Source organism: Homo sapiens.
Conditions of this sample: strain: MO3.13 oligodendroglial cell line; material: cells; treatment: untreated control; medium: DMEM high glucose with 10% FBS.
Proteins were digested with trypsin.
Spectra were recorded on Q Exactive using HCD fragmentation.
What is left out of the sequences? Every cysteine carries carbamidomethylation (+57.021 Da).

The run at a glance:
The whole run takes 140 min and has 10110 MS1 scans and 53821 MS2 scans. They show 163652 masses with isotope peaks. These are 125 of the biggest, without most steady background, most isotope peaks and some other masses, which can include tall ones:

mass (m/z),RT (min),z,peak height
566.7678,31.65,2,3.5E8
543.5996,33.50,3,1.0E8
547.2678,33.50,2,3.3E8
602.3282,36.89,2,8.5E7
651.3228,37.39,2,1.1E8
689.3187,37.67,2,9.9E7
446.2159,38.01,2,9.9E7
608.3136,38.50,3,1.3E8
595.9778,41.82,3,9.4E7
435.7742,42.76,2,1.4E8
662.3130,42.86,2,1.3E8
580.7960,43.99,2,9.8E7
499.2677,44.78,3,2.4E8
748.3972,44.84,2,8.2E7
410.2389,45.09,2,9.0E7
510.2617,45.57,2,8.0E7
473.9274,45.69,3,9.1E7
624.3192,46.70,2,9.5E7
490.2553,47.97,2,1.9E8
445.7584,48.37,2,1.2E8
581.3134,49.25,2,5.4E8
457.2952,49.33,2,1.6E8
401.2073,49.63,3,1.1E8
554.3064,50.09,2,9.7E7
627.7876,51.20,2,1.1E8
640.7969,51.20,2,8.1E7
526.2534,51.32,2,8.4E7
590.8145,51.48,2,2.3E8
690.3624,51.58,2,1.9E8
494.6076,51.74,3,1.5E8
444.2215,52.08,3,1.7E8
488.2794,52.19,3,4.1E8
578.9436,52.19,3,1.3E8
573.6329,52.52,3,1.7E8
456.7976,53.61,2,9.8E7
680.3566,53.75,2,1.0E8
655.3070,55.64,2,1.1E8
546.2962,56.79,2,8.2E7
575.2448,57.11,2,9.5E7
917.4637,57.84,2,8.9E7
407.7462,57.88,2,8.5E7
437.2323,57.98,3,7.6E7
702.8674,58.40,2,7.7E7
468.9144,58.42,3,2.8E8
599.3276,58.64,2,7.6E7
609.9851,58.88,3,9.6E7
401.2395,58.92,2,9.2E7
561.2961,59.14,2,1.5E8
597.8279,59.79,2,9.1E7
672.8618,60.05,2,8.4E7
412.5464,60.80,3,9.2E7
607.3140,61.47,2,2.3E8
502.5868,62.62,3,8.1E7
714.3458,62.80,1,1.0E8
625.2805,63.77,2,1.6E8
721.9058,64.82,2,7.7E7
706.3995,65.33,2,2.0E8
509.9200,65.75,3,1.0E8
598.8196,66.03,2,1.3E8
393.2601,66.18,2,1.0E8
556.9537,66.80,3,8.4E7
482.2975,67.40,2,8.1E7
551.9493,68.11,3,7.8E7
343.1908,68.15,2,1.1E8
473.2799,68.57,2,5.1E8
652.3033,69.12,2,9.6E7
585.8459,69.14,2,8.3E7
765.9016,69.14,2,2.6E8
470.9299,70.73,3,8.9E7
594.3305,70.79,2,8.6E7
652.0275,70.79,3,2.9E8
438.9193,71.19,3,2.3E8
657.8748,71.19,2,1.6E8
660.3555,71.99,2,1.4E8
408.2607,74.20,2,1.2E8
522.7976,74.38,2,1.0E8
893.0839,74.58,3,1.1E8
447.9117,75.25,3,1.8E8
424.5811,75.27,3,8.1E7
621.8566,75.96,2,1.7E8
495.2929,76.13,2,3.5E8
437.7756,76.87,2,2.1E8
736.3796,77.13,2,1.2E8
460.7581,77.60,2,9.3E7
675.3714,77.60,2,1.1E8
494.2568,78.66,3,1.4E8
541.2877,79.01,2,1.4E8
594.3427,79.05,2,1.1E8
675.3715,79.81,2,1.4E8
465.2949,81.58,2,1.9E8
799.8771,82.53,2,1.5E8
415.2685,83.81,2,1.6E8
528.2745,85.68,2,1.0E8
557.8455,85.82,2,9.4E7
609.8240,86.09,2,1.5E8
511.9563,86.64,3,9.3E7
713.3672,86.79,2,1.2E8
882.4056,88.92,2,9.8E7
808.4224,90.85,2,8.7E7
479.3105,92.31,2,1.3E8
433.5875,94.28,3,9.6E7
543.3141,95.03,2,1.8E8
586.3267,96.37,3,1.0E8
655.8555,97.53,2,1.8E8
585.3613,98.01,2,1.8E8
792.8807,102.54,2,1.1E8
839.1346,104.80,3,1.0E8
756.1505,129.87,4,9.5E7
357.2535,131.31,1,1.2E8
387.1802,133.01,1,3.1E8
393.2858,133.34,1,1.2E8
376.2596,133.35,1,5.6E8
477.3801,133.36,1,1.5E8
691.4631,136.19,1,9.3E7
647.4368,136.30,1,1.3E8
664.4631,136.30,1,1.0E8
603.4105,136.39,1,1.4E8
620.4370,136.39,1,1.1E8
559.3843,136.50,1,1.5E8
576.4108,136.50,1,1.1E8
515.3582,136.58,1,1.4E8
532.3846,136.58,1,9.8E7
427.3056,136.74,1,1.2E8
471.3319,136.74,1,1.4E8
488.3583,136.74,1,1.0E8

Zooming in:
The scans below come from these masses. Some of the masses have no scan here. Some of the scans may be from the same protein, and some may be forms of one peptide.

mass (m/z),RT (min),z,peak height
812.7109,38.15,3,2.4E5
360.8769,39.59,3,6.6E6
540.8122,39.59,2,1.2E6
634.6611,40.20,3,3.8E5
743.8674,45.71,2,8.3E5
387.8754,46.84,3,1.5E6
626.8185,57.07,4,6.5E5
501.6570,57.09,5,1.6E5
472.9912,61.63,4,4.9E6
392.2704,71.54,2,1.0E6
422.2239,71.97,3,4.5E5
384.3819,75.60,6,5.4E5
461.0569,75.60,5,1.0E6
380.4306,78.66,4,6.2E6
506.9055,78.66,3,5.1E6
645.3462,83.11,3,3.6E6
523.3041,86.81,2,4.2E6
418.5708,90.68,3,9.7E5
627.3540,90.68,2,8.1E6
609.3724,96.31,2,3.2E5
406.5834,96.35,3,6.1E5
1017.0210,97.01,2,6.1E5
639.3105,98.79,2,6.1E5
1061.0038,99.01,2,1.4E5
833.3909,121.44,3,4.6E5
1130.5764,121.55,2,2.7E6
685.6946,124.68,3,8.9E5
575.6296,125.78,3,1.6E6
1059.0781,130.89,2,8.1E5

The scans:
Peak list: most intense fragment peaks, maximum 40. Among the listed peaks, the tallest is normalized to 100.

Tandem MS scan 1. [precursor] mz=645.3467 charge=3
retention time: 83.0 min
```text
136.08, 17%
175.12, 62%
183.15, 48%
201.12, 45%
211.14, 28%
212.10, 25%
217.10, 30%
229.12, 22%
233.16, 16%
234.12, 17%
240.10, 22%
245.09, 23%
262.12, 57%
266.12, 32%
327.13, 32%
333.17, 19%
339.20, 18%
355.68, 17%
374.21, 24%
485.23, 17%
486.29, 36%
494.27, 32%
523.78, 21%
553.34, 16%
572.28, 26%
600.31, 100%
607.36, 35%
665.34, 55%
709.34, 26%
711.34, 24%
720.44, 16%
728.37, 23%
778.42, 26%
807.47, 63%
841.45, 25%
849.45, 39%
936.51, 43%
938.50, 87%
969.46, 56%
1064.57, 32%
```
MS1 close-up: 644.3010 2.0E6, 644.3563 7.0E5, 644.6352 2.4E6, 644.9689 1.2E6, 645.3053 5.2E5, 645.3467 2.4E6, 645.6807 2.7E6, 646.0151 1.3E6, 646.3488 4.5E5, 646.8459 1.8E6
ID: HQTLQGLAFPLQPEAQR
Confidence in the match: 0.99
Close rivals: none found
Peaks accounted for: 175.12 y1 | 266.12 b2 | 333.17 b6++ | 339.20 internal-PLQ | 355.68 y6-H2O++ | 374.21 y3 | 600.31 y5 | 665.34 b6 | 711.34 y6-NH3 | 728.37 y6 | 778.42 b7 | 841.45 y7 | 849.45 b8 | 938.50 y8

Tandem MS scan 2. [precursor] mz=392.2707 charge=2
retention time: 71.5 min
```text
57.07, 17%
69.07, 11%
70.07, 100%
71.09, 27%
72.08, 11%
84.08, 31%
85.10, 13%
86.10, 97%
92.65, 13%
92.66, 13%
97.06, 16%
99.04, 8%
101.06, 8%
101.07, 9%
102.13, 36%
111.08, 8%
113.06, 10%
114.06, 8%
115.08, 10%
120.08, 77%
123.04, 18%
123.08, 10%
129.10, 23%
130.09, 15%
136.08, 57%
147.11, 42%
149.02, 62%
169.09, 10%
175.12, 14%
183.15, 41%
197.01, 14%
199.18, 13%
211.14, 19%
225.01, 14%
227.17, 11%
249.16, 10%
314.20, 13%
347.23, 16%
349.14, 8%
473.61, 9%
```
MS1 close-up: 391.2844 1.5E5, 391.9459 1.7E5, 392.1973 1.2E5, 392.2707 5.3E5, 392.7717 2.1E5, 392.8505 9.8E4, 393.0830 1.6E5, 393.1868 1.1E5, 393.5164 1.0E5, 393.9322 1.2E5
ID: unidentified

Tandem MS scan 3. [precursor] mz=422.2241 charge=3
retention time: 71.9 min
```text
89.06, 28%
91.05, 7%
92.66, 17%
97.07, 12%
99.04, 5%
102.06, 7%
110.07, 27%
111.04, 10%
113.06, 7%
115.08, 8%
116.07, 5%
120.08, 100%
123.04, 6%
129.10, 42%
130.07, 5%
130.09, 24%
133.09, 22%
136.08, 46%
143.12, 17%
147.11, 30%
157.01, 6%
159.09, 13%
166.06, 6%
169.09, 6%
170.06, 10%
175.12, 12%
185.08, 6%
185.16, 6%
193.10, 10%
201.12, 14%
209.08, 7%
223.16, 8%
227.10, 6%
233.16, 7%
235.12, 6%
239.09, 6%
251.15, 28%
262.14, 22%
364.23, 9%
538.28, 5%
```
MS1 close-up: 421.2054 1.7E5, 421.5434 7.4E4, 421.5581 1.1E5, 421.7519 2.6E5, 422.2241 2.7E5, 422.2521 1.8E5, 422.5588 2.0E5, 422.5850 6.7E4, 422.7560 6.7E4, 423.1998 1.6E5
ID: LHISEFLYDK
Confidence in the match: 0.99
Close rivals: none found
Peaks accounted for: 102.06 Imm-E | 110.07 Imm-H | 120.08 Imm-F | 129.10 y1-H2O | 130.09 y1-NH3 | 136.08 Imm-Y | 147.11 y1 | 201.12 internal-IS | 223.16 a2 | 251.15 b2 | 262.14 y2 | 364.23 b3 | 538.28 y4

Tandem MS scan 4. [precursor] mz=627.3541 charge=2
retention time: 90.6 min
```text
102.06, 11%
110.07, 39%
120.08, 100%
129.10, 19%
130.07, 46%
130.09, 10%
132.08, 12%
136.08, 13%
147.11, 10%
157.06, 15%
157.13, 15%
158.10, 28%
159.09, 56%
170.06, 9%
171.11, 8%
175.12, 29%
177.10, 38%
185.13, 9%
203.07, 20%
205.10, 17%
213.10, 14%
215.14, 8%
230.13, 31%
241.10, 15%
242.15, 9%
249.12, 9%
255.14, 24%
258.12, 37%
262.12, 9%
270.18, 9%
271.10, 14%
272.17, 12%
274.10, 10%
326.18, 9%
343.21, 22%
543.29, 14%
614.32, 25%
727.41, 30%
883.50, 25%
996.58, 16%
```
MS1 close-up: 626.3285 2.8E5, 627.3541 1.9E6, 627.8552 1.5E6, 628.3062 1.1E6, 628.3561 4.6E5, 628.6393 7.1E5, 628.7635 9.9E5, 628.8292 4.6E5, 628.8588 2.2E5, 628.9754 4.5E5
ID: WALGVIAAEAPR
Confidence in the match: 0.99
Close rivals: none found
Peaks accounted for: 102.06 Imm-E | 159.09 Imm-W | 175.12 y1 | 230.13 a2 | 242.15 internal-ALG | 255.14 y2-NH3 | 258.12 b2 | 270.18 internal-LGV | 272.17 y2 | 326.18 y3-NH3 | 343.21 y3 | 543.29 y5 | 614.32 y6 | 727.41 y7 | 883.50 y9 | 996.58 y10

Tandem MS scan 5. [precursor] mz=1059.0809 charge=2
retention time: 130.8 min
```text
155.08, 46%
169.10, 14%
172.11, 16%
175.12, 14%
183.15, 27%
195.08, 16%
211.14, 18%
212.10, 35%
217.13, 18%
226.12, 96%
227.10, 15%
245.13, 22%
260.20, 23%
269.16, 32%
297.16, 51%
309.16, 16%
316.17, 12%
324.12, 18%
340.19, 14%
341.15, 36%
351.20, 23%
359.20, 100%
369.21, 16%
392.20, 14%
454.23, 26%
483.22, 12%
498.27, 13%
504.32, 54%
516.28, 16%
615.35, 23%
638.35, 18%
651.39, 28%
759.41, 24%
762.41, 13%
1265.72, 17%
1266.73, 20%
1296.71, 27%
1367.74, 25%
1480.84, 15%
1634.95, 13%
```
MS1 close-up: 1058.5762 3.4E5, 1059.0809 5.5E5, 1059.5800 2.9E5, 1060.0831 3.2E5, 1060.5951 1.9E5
ID: GEPGAAPLSAPAFSLVFPFLK selected as M+1
Confidence in the match: 0.75
Close rivals: none found
Peaks accounted for: 260.20 y2 | 341.15 b4 | 483.22 b6 | 504.32 y4 | 651.39 y5 | 1265.72 y11

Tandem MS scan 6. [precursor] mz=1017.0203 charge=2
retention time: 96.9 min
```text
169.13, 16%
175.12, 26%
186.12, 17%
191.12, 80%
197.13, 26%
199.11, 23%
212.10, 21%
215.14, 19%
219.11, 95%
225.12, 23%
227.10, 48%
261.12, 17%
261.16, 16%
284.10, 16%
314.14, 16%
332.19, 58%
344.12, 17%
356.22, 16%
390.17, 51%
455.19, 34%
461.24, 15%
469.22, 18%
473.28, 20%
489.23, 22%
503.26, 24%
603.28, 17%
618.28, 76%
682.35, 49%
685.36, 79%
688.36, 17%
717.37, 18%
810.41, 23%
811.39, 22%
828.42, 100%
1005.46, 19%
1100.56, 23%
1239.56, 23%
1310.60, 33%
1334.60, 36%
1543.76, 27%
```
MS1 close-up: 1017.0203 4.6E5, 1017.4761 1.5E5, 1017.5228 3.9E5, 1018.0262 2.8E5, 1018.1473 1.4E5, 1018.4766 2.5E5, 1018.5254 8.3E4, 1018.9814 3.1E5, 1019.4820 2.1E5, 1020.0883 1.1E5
ID: unknown

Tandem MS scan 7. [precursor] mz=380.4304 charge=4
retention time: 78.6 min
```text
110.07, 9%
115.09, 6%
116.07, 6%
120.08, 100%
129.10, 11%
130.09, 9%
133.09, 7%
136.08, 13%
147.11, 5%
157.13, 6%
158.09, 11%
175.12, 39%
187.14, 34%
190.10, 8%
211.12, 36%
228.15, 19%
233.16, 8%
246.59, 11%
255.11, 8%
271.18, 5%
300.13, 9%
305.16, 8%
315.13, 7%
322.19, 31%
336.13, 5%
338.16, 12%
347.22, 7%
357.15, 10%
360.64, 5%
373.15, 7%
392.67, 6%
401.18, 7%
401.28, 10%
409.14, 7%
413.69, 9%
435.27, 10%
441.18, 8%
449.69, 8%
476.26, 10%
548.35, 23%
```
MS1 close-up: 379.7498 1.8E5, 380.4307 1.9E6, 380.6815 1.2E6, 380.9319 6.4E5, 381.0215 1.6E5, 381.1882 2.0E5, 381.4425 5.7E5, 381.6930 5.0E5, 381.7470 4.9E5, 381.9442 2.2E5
ID: ARFEELNADLFR, carrying a calcium ion in place of two protons (+37.947 Da) at an undetermined site
Confidence in the match: 0.90
Close rivals: none found
Peaks accounted for: 120.08 Imm-F | 158.09 y1-NH3 | 175.12 y1 | 211.12 b2-NH3 | 228.15 b2 | 305.16 y2-NH3 | 322.19 y2 | 336.13 b5++ | 347.22 a3 | 392.67 b6++ | 435.27 y3 | 441.18 b7-NH3++ | 449.69 b7++

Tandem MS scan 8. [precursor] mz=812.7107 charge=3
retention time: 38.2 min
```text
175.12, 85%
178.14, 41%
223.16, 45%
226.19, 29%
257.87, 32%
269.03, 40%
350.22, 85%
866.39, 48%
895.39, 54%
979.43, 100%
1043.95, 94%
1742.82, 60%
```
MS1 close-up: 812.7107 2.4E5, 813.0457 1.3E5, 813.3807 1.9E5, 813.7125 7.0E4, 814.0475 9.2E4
ID: VLHEAEGHIVTCETNTGEVYR and a sodium ion in place of a proton (+21.982 Da), position not fixed by the fragments
Confidence in the match: 0.40
Close rivals: none found
Peaks accounted for: 175.12 y1 | 350.22 b3 | 895.39 b8 | 979.43 y17++ | 1043.95 y18++

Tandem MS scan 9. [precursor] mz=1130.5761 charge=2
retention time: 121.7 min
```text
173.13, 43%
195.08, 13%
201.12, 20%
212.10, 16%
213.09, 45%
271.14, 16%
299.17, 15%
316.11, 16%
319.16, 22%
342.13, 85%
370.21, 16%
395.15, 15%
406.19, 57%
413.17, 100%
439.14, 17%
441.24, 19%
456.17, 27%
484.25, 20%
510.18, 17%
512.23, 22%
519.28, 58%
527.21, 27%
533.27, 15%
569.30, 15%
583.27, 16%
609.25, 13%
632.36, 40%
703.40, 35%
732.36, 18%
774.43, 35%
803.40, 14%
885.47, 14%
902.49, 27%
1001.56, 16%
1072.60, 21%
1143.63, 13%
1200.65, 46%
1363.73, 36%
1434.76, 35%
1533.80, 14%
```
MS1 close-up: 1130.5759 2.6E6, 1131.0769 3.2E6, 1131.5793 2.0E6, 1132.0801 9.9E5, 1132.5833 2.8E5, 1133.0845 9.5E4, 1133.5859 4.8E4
ID: SINPDEAVAYGAAVQAAILSGDK
Confidence in the match: 0.99
Close rivals: none found
Peaks accounted for: 173.13 a2 | 201.12 b2 | 212.10 internal-NP | 213.09 internal-PD | 271.14 internal-QAA | 299.17 internal-AVQ | 316.11 internal-DEA | 319.16 y3 | 342.13 internal-PDE | 370.21 internal-AAVQ | 406.19 y4 | 413.17 internal-PDEA | 456.17 internal-NPDE | 519.28 y5 | 583.27 internal-PDEAVA | 632.36 y6 | 703.40 y7 | 774.43 y8 | 885.47 y9-NH3 | 902.49 y9 | 1001.56 y10 | 1072.60 y11 | 1143.63 y12 | 1200.65 y13 | 1363.73 y14 | 1434.76 y15

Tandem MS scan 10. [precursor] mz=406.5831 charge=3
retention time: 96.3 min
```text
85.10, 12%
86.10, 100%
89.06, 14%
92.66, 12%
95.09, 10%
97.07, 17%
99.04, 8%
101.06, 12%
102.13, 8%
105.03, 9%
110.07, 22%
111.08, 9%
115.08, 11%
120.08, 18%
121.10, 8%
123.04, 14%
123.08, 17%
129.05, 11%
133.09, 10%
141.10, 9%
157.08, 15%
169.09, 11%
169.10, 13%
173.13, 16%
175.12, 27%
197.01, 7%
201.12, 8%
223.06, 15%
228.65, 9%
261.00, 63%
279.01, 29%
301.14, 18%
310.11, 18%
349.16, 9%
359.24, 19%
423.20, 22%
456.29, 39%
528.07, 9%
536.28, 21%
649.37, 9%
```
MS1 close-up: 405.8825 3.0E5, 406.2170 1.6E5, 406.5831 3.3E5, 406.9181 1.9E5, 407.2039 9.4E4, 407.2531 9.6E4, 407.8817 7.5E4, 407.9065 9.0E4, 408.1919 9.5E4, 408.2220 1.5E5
ID: HGDLLLLPALR
Confidence in the match: 0.99
Close rivals: none found
Peaks accounted for: 86.10 Imm-L/I | 110.07 Imm-H | 141.10 internal-PA-CO | 169.10 internal-PA | 175.12 y1 | 228.65 y4++ | 310.11 b3 | 359.24 y3 | 423.20 b4 | 456.29 y4 | 536.28 b5 | 649.37 b6

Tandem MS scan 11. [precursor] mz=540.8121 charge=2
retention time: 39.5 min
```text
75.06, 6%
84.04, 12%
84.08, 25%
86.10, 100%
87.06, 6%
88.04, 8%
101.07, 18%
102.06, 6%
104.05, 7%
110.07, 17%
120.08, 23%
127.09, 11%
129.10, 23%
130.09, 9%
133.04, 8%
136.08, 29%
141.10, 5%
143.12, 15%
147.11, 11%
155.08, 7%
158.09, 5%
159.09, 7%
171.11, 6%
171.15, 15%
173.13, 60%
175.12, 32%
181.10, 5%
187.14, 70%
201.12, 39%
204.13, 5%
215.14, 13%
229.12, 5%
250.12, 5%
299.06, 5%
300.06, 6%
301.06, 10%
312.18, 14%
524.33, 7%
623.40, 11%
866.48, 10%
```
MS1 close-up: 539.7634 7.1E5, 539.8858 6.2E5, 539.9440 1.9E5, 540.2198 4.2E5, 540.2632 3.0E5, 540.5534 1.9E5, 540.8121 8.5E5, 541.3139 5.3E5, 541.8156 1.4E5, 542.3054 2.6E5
ID: TLAGDVHIVR
Confidence in the match: 0.90
Close rivals: none found
Peaks accounted for: 86.10 Imm-L/I | 88.04 Imm-D | 110.07 Imm-H | 158.09 y1-NH3 | 175.12 y1 | 187.14 a2 | 215.14 b2 | 524.33 y4 | 623.40 y5 | 866.48 y8

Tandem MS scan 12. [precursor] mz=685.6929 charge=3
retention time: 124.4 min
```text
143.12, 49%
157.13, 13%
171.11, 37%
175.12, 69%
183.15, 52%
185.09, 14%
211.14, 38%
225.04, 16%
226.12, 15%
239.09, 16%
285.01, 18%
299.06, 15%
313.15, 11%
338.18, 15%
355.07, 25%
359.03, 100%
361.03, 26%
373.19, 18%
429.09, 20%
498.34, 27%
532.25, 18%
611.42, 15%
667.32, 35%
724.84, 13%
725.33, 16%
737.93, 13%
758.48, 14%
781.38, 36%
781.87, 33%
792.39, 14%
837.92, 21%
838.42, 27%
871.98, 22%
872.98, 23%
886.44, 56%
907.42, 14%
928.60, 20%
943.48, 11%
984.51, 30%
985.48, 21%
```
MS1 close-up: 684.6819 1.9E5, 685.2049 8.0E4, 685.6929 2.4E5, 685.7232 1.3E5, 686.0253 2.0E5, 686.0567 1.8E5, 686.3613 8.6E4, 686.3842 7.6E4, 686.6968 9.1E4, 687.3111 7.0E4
ID: AVLPLLDAQQPCYLLYR, carrying a sodium ion in place of a proton (+21.982 Da) at an undetermined site
Confidence in the match: 0.90
Close rivals: none found
Peaks accounted for: 143.12 a2 | 171.11 b2 | 175.12 y1 | 338.18 y2 | 724.84 y11++ | 725.33 y11++ isotope | 781.38 y12++ | 837.92 y13++ | 838.42 y13++ isotope | 886.44 y14++ | 984.51 y7

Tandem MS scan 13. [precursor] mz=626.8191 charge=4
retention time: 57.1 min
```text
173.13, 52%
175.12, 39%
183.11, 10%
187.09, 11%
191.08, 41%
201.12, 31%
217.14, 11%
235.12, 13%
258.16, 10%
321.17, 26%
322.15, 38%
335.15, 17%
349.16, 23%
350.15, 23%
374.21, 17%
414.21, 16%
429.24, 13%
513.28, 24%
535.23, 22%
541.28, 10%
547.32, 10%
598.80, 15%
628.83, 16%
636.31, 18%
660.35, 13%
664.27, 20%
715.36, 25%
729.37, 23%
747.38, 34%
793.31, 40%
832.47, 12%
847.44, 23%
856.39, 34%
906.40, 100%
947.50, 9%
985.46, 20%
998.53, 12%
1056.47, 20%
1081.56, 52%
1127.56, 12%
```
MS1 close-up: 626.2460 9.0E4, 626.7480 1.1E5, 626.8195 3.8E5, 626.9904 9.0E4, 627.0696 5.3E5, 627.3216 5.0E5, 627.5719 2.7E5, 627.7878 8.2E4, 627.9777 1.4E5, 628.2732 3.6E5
ID: RQEVFSLSQPGGHPHNWTAISR
Confidence in the match: 0.90
Close rivals: none found
Peaks accounted for: 175.12 y1 | 349.16 internal-PHN | 414.21 b3 | 429.24 y4-NH3 | 513.28 b4 | 541.28 y9++ | 547.32 y5 | 660.35 b5 | 715.36 y13++ | 729.37 b6-H2O | 747.38 b6 | 847.44 y7 | 947.50 b8 | 1081.56 y9

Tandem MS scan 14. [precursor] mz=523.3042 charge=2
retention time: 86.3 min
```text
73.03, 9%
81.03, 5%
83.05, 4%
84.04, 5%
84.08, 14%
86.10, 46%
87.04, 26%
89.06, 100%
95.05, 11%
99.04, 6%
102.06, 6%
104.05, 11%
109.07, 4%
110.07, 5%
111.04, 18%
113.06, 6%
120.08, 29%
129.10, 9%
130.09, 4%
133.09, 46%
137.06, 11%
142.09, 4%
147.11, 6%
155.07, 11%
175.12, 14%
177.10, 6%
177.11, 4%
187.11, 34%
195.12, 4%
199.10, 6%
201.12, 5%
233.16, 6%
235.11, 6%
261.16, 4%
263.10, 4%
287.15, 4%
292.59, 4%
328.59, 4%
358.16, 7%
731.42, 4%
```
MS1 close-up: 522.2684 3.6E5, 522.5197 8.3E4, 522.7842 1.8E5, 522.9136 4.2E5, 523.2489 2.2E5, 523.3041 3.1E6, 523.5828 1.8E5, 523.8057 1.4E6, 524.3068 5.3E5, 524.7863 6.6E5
ID: SVKVEREAK
Confidence in the match: 0.90
Close rivals: none found
Peaks accounted for: 84.04 Imm-E-H2O | 84.08 Imm-K-NH3 | 102.06 Imm-E | 129.10 y1-H2O | 130.09 y1-NH3 | 147.11 y1 | 187.11 b2 | 201.12 y2-NH3 | 731.42 y6

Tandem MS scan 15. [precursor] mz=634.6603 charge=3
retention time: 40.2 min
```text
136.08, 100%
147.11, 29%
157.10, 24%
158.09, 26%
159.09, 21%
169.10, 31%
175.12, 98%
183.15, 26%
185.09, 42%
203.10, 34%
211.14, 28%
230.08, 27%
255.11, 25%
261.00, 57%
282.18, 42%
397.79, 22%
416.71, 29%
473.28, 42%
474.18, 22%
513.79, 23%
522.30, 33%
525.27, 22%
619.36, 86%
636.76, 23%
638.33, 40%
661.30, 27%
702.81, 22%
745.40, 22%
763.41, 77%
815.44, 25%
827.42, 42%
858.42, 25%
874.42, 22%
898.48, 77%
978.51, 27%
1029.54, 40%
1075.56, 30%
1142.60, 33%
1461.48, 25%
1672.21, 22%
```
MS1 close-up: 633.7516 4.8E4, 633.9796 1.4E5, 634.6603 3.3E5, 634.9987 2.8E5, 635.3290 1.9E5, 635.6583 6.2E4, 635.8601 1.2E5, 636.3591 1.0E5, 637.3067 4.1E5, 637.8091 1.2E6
ID: KSPLAQDSPSQGSPALYR
Confidence in the match: 0.90
Close rivals: none found
Peaks accounted for: 136.08 Imm-Y | 157.10 b3++ | 158.09 y1-NH3 | 175.12 y1 | 282.18 internal-PLA | 522.30 y4 | 525.27 internal-PLAQD | 619.36 y5 | 745.40 y7-H2O | 763.41 y7 | 827.42 b8 | 978.51 y9 | 1075.56 y10

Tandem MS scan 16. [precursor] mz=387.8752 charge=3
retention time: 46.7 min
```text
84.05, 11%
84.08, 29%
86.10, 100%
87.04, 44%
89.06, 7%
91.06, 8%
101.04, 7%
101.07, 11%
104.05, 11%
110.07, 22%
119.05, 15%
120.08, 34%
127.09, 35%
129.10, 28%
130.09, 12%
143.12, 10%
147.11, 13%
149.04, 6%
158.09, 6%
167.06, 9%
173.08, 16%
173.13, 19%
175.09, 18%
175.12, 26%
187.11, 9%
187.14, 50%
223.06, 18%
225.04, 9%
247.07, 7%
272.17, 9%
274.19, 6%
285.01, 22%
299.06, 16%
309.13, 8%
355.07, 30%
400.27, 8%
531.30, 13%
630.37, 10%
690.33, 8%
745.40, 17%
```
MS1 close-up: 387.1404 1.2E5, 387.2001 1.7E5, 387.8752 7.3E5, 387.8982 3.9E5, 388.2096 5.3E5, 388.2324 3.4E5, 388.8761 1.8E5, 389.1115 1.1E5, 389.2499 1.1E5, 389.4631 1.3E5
ID: TLAMDVMKPR
Confidence in the match: 0.99
Close rivals: none found
Peaks accounted for: 84.08 Imm-K-NH3 | 86.10 Imm-L/I | 104.05 Imm-M | 158.09 y1-NH3 | 175.12 y1 | 187.14 a2 | 272.17 y2 | 400.27 y3 | 531.30 y4 | 630.37 y5 | 745.40 y6

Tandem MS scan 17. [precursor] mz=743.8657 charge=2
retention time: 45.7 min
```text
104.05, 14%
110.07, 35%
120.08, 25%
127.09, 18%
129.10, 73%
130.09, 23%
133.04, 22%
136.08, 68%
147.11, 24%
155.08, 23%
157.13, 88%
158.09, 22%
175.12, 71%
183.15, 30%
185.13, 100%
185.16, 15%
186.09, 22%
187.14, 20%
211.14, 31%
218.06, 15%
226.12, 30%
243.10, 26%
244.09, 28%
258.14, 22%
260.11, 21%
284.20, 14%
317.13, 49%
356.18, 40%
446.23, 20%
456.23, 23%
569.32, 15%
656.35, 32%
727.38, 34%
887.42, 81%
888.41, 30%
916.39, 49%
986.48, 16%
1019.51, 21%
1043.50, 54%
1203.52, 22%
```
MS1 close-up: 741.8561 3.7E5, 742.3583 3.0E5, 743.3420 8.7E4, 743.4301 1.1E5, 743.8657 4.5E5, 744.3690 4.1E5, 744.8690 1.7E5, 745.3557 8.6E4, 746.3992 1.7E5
ID: ALVCGVCASLGSHR
Confidence in the match: 0.99
Close rivals: none found
Peaks accounted for: 110.07 Imm-H | 133.04 Imm-C(cam) | 157.13 a2 | 158.09 y1-NH3 | 175.12 y1 | 185.13 b2 | 218.06 internal-CG | 258.14 internal-SLG | 260.11 internal-VC | 284.20 b3 | 317.13 internal-VCG | 456.23 y4 | 569.32 y5 | 656.35 y6 | 727.38 y7 | 887.42 y8 | 986.48 y9 | 1043.50 y10 | 1203.52 y11

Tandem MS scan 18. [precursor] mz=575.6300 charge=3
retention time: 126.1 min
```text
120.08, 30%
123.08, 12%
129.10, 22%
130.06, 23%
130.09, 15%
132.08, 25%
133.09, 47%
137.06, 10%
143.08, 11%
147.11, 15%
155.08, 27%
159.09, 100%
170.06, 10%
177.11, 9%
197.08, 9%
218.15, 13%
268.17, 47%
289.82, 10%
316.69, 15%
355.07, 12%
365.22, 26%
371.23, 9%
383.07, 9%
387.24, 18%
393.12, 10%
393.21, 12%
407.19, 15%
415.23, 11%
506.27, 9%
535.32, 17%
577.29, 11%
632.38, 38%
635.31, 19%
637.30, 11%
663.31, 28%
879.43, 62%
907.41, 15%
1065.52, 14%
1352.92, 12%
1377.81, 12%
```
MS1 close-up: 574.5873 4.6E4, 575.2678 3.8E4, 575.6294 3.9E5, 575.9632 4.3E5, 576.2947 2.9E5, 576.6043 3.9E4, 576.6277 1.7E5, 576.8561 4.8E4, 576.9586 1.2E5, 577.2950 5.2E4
ID: KVFRTWESSGATNNK
Confidence in the match: 0.60
Close rivals: EFADSLGIPFLETSAK (0.05)
The fragments do not clearly separate these candidates.
Peaks accounted for, taking the likeliest candidate: 120.08 Imm-F | 129.10 y1-H2O | 130.09 y1-NH3 | 147.11 y1 | 159.09 Imm-W | 316.69 b5++ | 632.38 b5 | 907.41 y9

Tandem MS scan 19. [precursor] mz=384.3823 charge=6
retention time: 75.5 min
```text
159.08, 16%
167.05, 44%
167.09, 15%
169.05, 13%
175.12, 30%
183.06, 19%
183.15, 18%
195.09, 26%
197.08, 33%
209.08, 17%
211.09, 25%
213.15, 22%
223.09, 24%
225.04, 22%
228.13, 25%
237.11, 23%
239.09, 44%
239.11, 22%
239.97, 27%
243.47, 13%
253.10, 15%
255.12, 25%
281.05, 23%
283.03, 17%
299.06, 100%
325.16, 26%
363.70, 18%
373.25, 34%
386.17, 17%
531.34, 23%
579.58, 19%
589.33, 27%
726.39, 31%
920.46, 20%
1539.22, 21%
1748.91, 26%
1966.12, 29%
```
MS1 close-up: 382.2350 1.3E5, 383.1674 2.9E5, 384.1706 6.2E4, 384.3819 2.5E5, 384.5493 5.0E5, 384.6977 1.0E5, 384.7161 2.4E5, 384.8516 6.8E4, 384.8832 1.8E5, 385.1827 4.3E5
ID: AGVLPLLTGAITHHGHHTDVVR
Confidence in the match: 0.90
Close rivals: none found
Peaks accounted for: 175.12 y1 | 228.13 b3 | 363.70 y6++ | 373.25 y3 | 589.33 y5 | 726.39 y6 | 920.46 y8

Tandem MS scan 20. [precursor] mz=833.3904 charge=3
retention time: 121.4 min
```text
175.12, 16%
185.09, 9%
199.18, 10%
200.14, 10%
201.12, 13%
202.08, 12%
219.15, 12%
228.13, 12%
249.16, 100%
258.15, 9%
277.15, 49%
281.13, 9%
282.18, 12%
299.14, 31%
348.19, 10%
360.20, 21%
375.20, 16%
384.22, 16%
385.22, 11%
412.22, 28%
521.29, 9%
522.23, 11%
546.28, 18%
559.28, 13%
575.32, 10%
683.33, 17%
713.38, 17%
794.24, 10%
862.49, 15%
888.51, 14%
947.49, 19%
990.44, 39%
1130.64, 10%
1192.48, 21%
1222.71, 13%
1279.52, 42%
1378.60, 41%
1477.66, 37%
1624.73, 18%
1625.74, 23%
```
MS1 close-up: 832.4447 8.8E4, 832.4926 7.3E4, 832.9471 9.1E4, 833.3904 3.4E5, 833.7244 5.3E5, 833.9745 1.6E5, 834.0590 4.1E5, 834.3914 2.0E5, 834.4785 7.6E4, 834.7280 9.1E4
ID: YLADPSNLFVVSSDFCHWGQR
Confidence in the match: 0.99
Close rivals: none found
Peaks accounted for: 175.12 y1 | 185.09 internal-PS | 200.14 internal-NL-CO | 202.08 internal-SN | 228.13 internal-NL | 249.16 a2 | 277.15 b2 | 281.13 internal-PSN-H2O | 299.14 internal-PSN | 348.19 b3 | 360.20 y3 | 375.20 internal-NLF | 412.22 internal-PSNL | 546.28 y4 | 559.28 internal-PSNLF | 683.33 y5 | 990.44 y7 | 1192.48 y9 | 1279.52 y10 | 1378.60 y11 | 1477.66 y12 | 1624.73 y13 | 1625.74 y13 isotope

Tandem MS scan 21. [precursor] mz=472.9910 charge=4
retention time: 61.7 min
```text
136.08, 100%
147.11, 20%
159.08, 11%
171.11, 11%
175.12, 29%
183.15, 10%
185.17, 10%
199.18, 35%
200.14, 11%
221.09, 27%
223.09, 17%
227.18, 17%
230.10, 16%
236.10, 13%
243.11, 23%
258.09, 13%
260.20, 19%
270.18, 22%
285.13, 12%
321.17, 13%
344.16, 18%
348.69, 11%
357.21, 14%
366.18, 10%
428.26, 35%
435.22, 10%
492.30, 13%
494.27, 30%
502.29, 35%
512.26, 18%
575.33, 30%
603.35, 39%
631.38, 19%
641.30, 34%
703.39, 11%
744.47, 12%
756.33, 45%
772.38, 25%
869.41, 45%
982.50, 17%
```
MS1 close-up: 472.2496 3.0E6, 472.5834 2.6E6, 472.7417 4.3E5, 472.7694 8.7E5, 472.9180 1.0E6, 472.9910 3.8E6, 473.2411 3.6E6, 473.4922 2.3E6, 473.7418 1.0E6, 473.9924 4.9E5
ID: KDIHFMPCSGLTGANLK
Confidence in the match: 0.65
Close rivals: KDIHFMPCSGLTGANIK (0.35)
Mass alone cannot separate the I and L versions.
Peaks accounted for, taking the likeliest candidate: 147.11 y1 | 243.11 internal-GAN | 260.20 y2 | 321.17 b5++ | 344.16 internal-TGAN | 357.21 b3 | 366.18 internal-DIH | 435.22 b7++ | 494.27 b4 | 502.29 y5 | 603.35 y6 | 772.38 b6
Probably mixed in: YGVIILDEAHER, charge 3, m/z 472.25; its peaks: 175.12 y1 | 221.09 b2 | 512.26 y4 | 641.30 y5 | 756.33 y6 | 869.41 y7 | 982.50 y8

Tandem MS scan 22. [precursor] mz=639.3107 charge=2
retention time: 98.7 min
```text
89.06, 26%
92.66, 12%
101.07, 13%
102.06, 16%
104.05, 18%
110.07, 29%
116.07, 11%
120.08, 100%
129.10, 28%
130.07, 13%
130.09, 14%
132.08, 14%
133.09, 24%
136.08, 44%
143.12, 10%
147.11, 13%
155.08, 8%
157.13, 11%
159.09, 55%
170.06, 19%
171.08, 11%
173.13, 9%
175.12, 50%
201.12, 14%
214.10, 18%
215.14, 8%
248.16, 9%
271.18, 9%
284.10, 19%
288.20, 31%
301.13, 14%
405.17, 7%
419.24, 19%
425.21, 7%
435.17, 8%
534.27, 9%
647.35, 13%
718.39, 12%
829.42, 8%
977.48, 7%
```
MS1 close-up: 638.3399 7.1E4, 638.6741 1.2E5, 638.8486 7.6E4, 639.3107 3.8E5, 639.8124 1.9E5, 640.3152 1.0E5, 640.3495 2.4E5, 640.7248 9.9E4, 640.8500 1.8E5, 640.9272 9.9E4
ID: WNMQALDMIR
Confidence in the match: 0.99
Close rivals: none found
Peaks accounted for: 101.07 Imm-Q | 104.05 Imm-M | 159.09 Imm-W | 175.12 y1 | 271.18 y2-NH3 | 284.10 b2-NH3 | 288.20 y2 | 301.13 b2 | 419.24 y3 | 534.27 y4 | 647.35 y5 | 718.39 y6 | 829.42 y7-NH3 | 977.48 y8

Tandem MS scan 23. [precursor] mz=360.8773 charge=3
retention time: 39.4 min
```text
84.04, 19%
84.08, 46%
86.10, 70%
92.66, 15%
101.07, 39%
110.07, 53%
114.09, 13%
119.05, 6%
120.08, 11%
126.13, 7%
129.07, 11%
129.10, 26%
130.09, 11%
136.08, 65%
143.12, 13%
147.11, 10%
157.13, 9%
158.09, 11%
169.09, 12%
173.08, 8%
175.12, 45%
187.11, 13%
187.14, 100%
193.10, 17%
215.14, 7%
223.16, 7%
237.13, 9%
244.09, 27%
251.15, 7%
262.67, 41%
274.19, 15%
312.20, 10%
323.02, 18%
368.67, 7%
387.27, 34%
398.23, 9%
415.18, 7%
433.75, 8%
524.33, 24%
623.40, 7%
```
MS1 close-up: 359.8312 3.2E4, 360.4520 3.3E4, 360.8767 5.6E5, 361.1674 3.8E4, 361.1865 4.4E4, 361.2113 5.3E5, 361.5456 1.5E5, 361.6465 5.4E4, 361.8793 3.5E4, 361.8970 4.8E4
The same neutral mass as scan 11, in a different charge state and at about the same time. Shared peaks include that scan's b2, y1, y4 and y5.
ID: TLAGDVHIVR
Confidence in the match: 0.99
Close rivals: none found
Peaks accounted for: 86.10 Imm-L/I | 101.07 internal-AG-CO | 110.07 Imm-H | 129.07 internal-AG | 158.09 y1-NH3 | 175.12 y1 | 187.14 a2 | 215.14 b2 | 223.16 internal-HI-CO | 237.13 internal-VH | 244.09 internal-AGD | 251.15 internal-HI | 262.67 y4++ | 274.19 y2 | 312.20 y5++ | 387.27 y3 | 398.23 y7++ | 433.75 y8++ | 524.33 y4 | 623.40 y5

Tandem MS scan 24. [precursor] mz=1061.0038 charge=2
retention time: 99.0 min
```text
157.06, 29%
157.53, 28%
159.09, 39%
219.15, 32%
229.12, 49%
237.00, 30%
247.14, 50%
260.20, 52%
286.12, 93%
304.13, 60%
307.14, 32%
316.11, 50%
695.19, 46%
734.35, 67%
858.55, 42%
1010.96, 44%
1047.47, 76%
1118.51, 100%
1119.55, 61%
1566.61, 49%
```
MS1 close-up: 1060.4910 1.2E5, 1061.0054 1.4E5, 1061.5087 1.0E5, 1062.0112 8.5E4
ID: DLQAYAGRQASQTESADGPR
Confidence in the match: 0.60
Close rivals: FVVDLSDQVAPTDIEEGMR (0.15)
The fragments do not clearly separate these candidates.
Peaks accounted for, taking the likeliest candidate: 229.12 b2 | 1047.47 y10 | 1118.51 y11

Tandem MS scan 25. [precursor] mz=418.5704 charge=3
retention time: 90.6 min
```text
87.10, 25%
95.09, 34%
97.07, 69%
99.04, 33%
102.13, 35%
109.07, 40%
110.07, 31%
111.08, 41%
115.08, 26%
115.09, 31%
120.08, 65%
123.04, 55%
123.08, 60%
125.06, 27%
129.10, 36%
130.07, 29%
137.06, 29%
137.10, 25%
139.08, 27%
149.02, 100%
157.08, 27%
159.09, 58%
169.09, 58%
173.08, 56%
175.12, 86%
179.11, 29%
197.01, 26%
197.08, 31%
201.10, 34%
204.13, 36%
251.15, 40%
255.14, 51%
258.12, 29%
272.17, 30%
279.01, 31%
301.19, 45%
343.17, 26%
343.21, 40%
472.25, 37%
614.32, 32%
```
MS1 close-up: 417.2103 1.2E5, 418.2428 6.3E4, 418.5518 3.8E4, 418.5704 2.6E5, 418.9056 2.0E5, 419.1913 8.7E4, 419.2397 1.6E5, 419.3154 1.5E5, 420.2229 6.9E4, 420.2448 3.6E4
The same neutral mass as scan 4, at another charge and at about the same time. The peaks in common include that scan's b2, y1, y2, y3 and y6.
ID: WALGVIAAEAPR
Confidence in the match: 0.99
Close rivals: none found
Peaks accounted for: 159.09 Imm-W | 175.12 y1 | 255.14 y2-NH3 | 258.12 b2 | 272.17 y2 | 343.21 y3 | 472.25 y4 | 614.32 y6

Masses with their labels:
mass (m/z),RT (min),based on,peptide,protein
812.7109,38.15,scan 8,VLHEAEGHIVTCETNTGEVYR with a sodium ion in place of a proton (+21.982 Da); the site is not settled (only a guess),"SNRPD3, if the peptide is right"
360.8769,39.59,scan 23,TLAGDVHIVR,VPS29
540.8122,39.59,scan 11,TLAGDVHIVR,VPS29
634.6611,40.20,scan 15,KSPLAQDSPSQGSPALYR,CDCA2
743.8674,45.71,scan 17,ALVCGVCASLGSHR,TRIM72
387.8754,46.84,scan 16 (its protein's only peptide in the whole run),TLAMDVMKPR,CLCN5 (rests on one peptide)
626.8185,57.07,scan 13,RQEVFSLSQPGGHPHNWTAISR,NDC1
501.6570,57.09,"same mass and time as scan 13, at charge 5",RQEVFSLSQPGGHPHNWTAISR,NDC1
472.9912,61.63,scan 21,KDIHFMPCSGLTGANLK (I or L uncertain),GSPT1 (or a close relative)
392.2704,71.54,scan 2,unlabelled,-
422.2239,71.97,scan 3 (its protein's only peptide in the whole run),LHISEFLYDK,DHX57 (rests on one peptide)
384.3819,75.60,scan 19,AGVLPLLTGAITHHGHHTDVVR,ARMC6
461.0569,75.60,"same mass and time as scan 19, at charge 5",AGVLPLLTGAITHHGHHTDVVR,ARMC6
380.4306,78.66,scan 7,"ARFEELNADLFR and a calcium ion in place of two protons (+37.947 Da), position not fixed by the fragments",HSPA8 (or a close relative)
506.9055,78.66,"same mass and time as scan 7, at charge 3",ARFEELNADLFR with a calcium ion in place of two protons (+37.947 Da) (unlocalised),HSPA8 (or a close relative)
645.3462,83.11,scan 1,HQTLQGLAFPLQPEAQR,TWF2
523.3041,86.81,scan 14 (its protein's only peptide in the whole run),SVKVEREAK,ARHGAP5-AS1 (rests on one peptide)
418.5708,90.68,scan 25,WALGVIAAEAPR,TRIM72
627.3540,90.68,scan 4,WALGVIAAEAPR,TRIM72
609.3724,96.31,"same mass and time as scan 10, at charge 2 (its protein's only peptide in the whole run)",HGDLLLLPALR,B3GALT6 (rests on one peptide)
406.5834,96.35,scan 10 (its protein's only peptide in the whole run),HGDLLLLPALR,B3GALT6 (rests on one peptide)
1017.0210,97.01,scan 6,unlabelled,-
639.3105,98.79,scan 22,WNMQALDMIR,MDN1
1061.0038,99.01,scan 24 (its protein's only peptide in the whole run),DLQAYAGRQASQTESADGPR (uncertain),"SZT2, if the peptide is right (rests on one peptide)"
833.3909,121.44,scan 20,YLADPSNLFVVSSDFCHWGQR,MEMO1
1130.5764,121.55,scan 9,SINPDEAVAYGAAVQAAILSGDK,HSPA8
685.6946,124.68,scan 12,"AVLPLLDAQQPCYLLYR plus a sodium ion in place of a proton (+21.982 Da), site not determined",TWF2
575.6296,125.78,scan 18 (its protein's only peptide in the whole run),KVFRTWESSGATNNK (uncertain),"ANK3, if the peptide is right (rests on one peptide)"
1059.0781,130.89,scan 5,GEPGAAPLSAPAFSLVFPFLK selected as M+1 (uncertain),"GCN1, if the peptide is right"

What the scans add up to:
- Scans 1 and 12: 2 peptides of Twinfilin-2 (TWF2, Q6IBS0). These scans cover residues 56-72 and 172-188 of its 349 residues.
- Scans 4, 17 and 25: 2 peptides of Tripartite motif-containing protein 72 (TRIM72, Q6ZMU5). These scans cover residues 102-115 and 357-368 of its 477 residues.
- Scans 7 and 9: 2 peptides of Heat shock cognate 71 kDa protein (HSPA8, P11142). These scans cover residues 300-311 and 362-384 of its 646 residues. 1 of the peptides could also come from a close relative.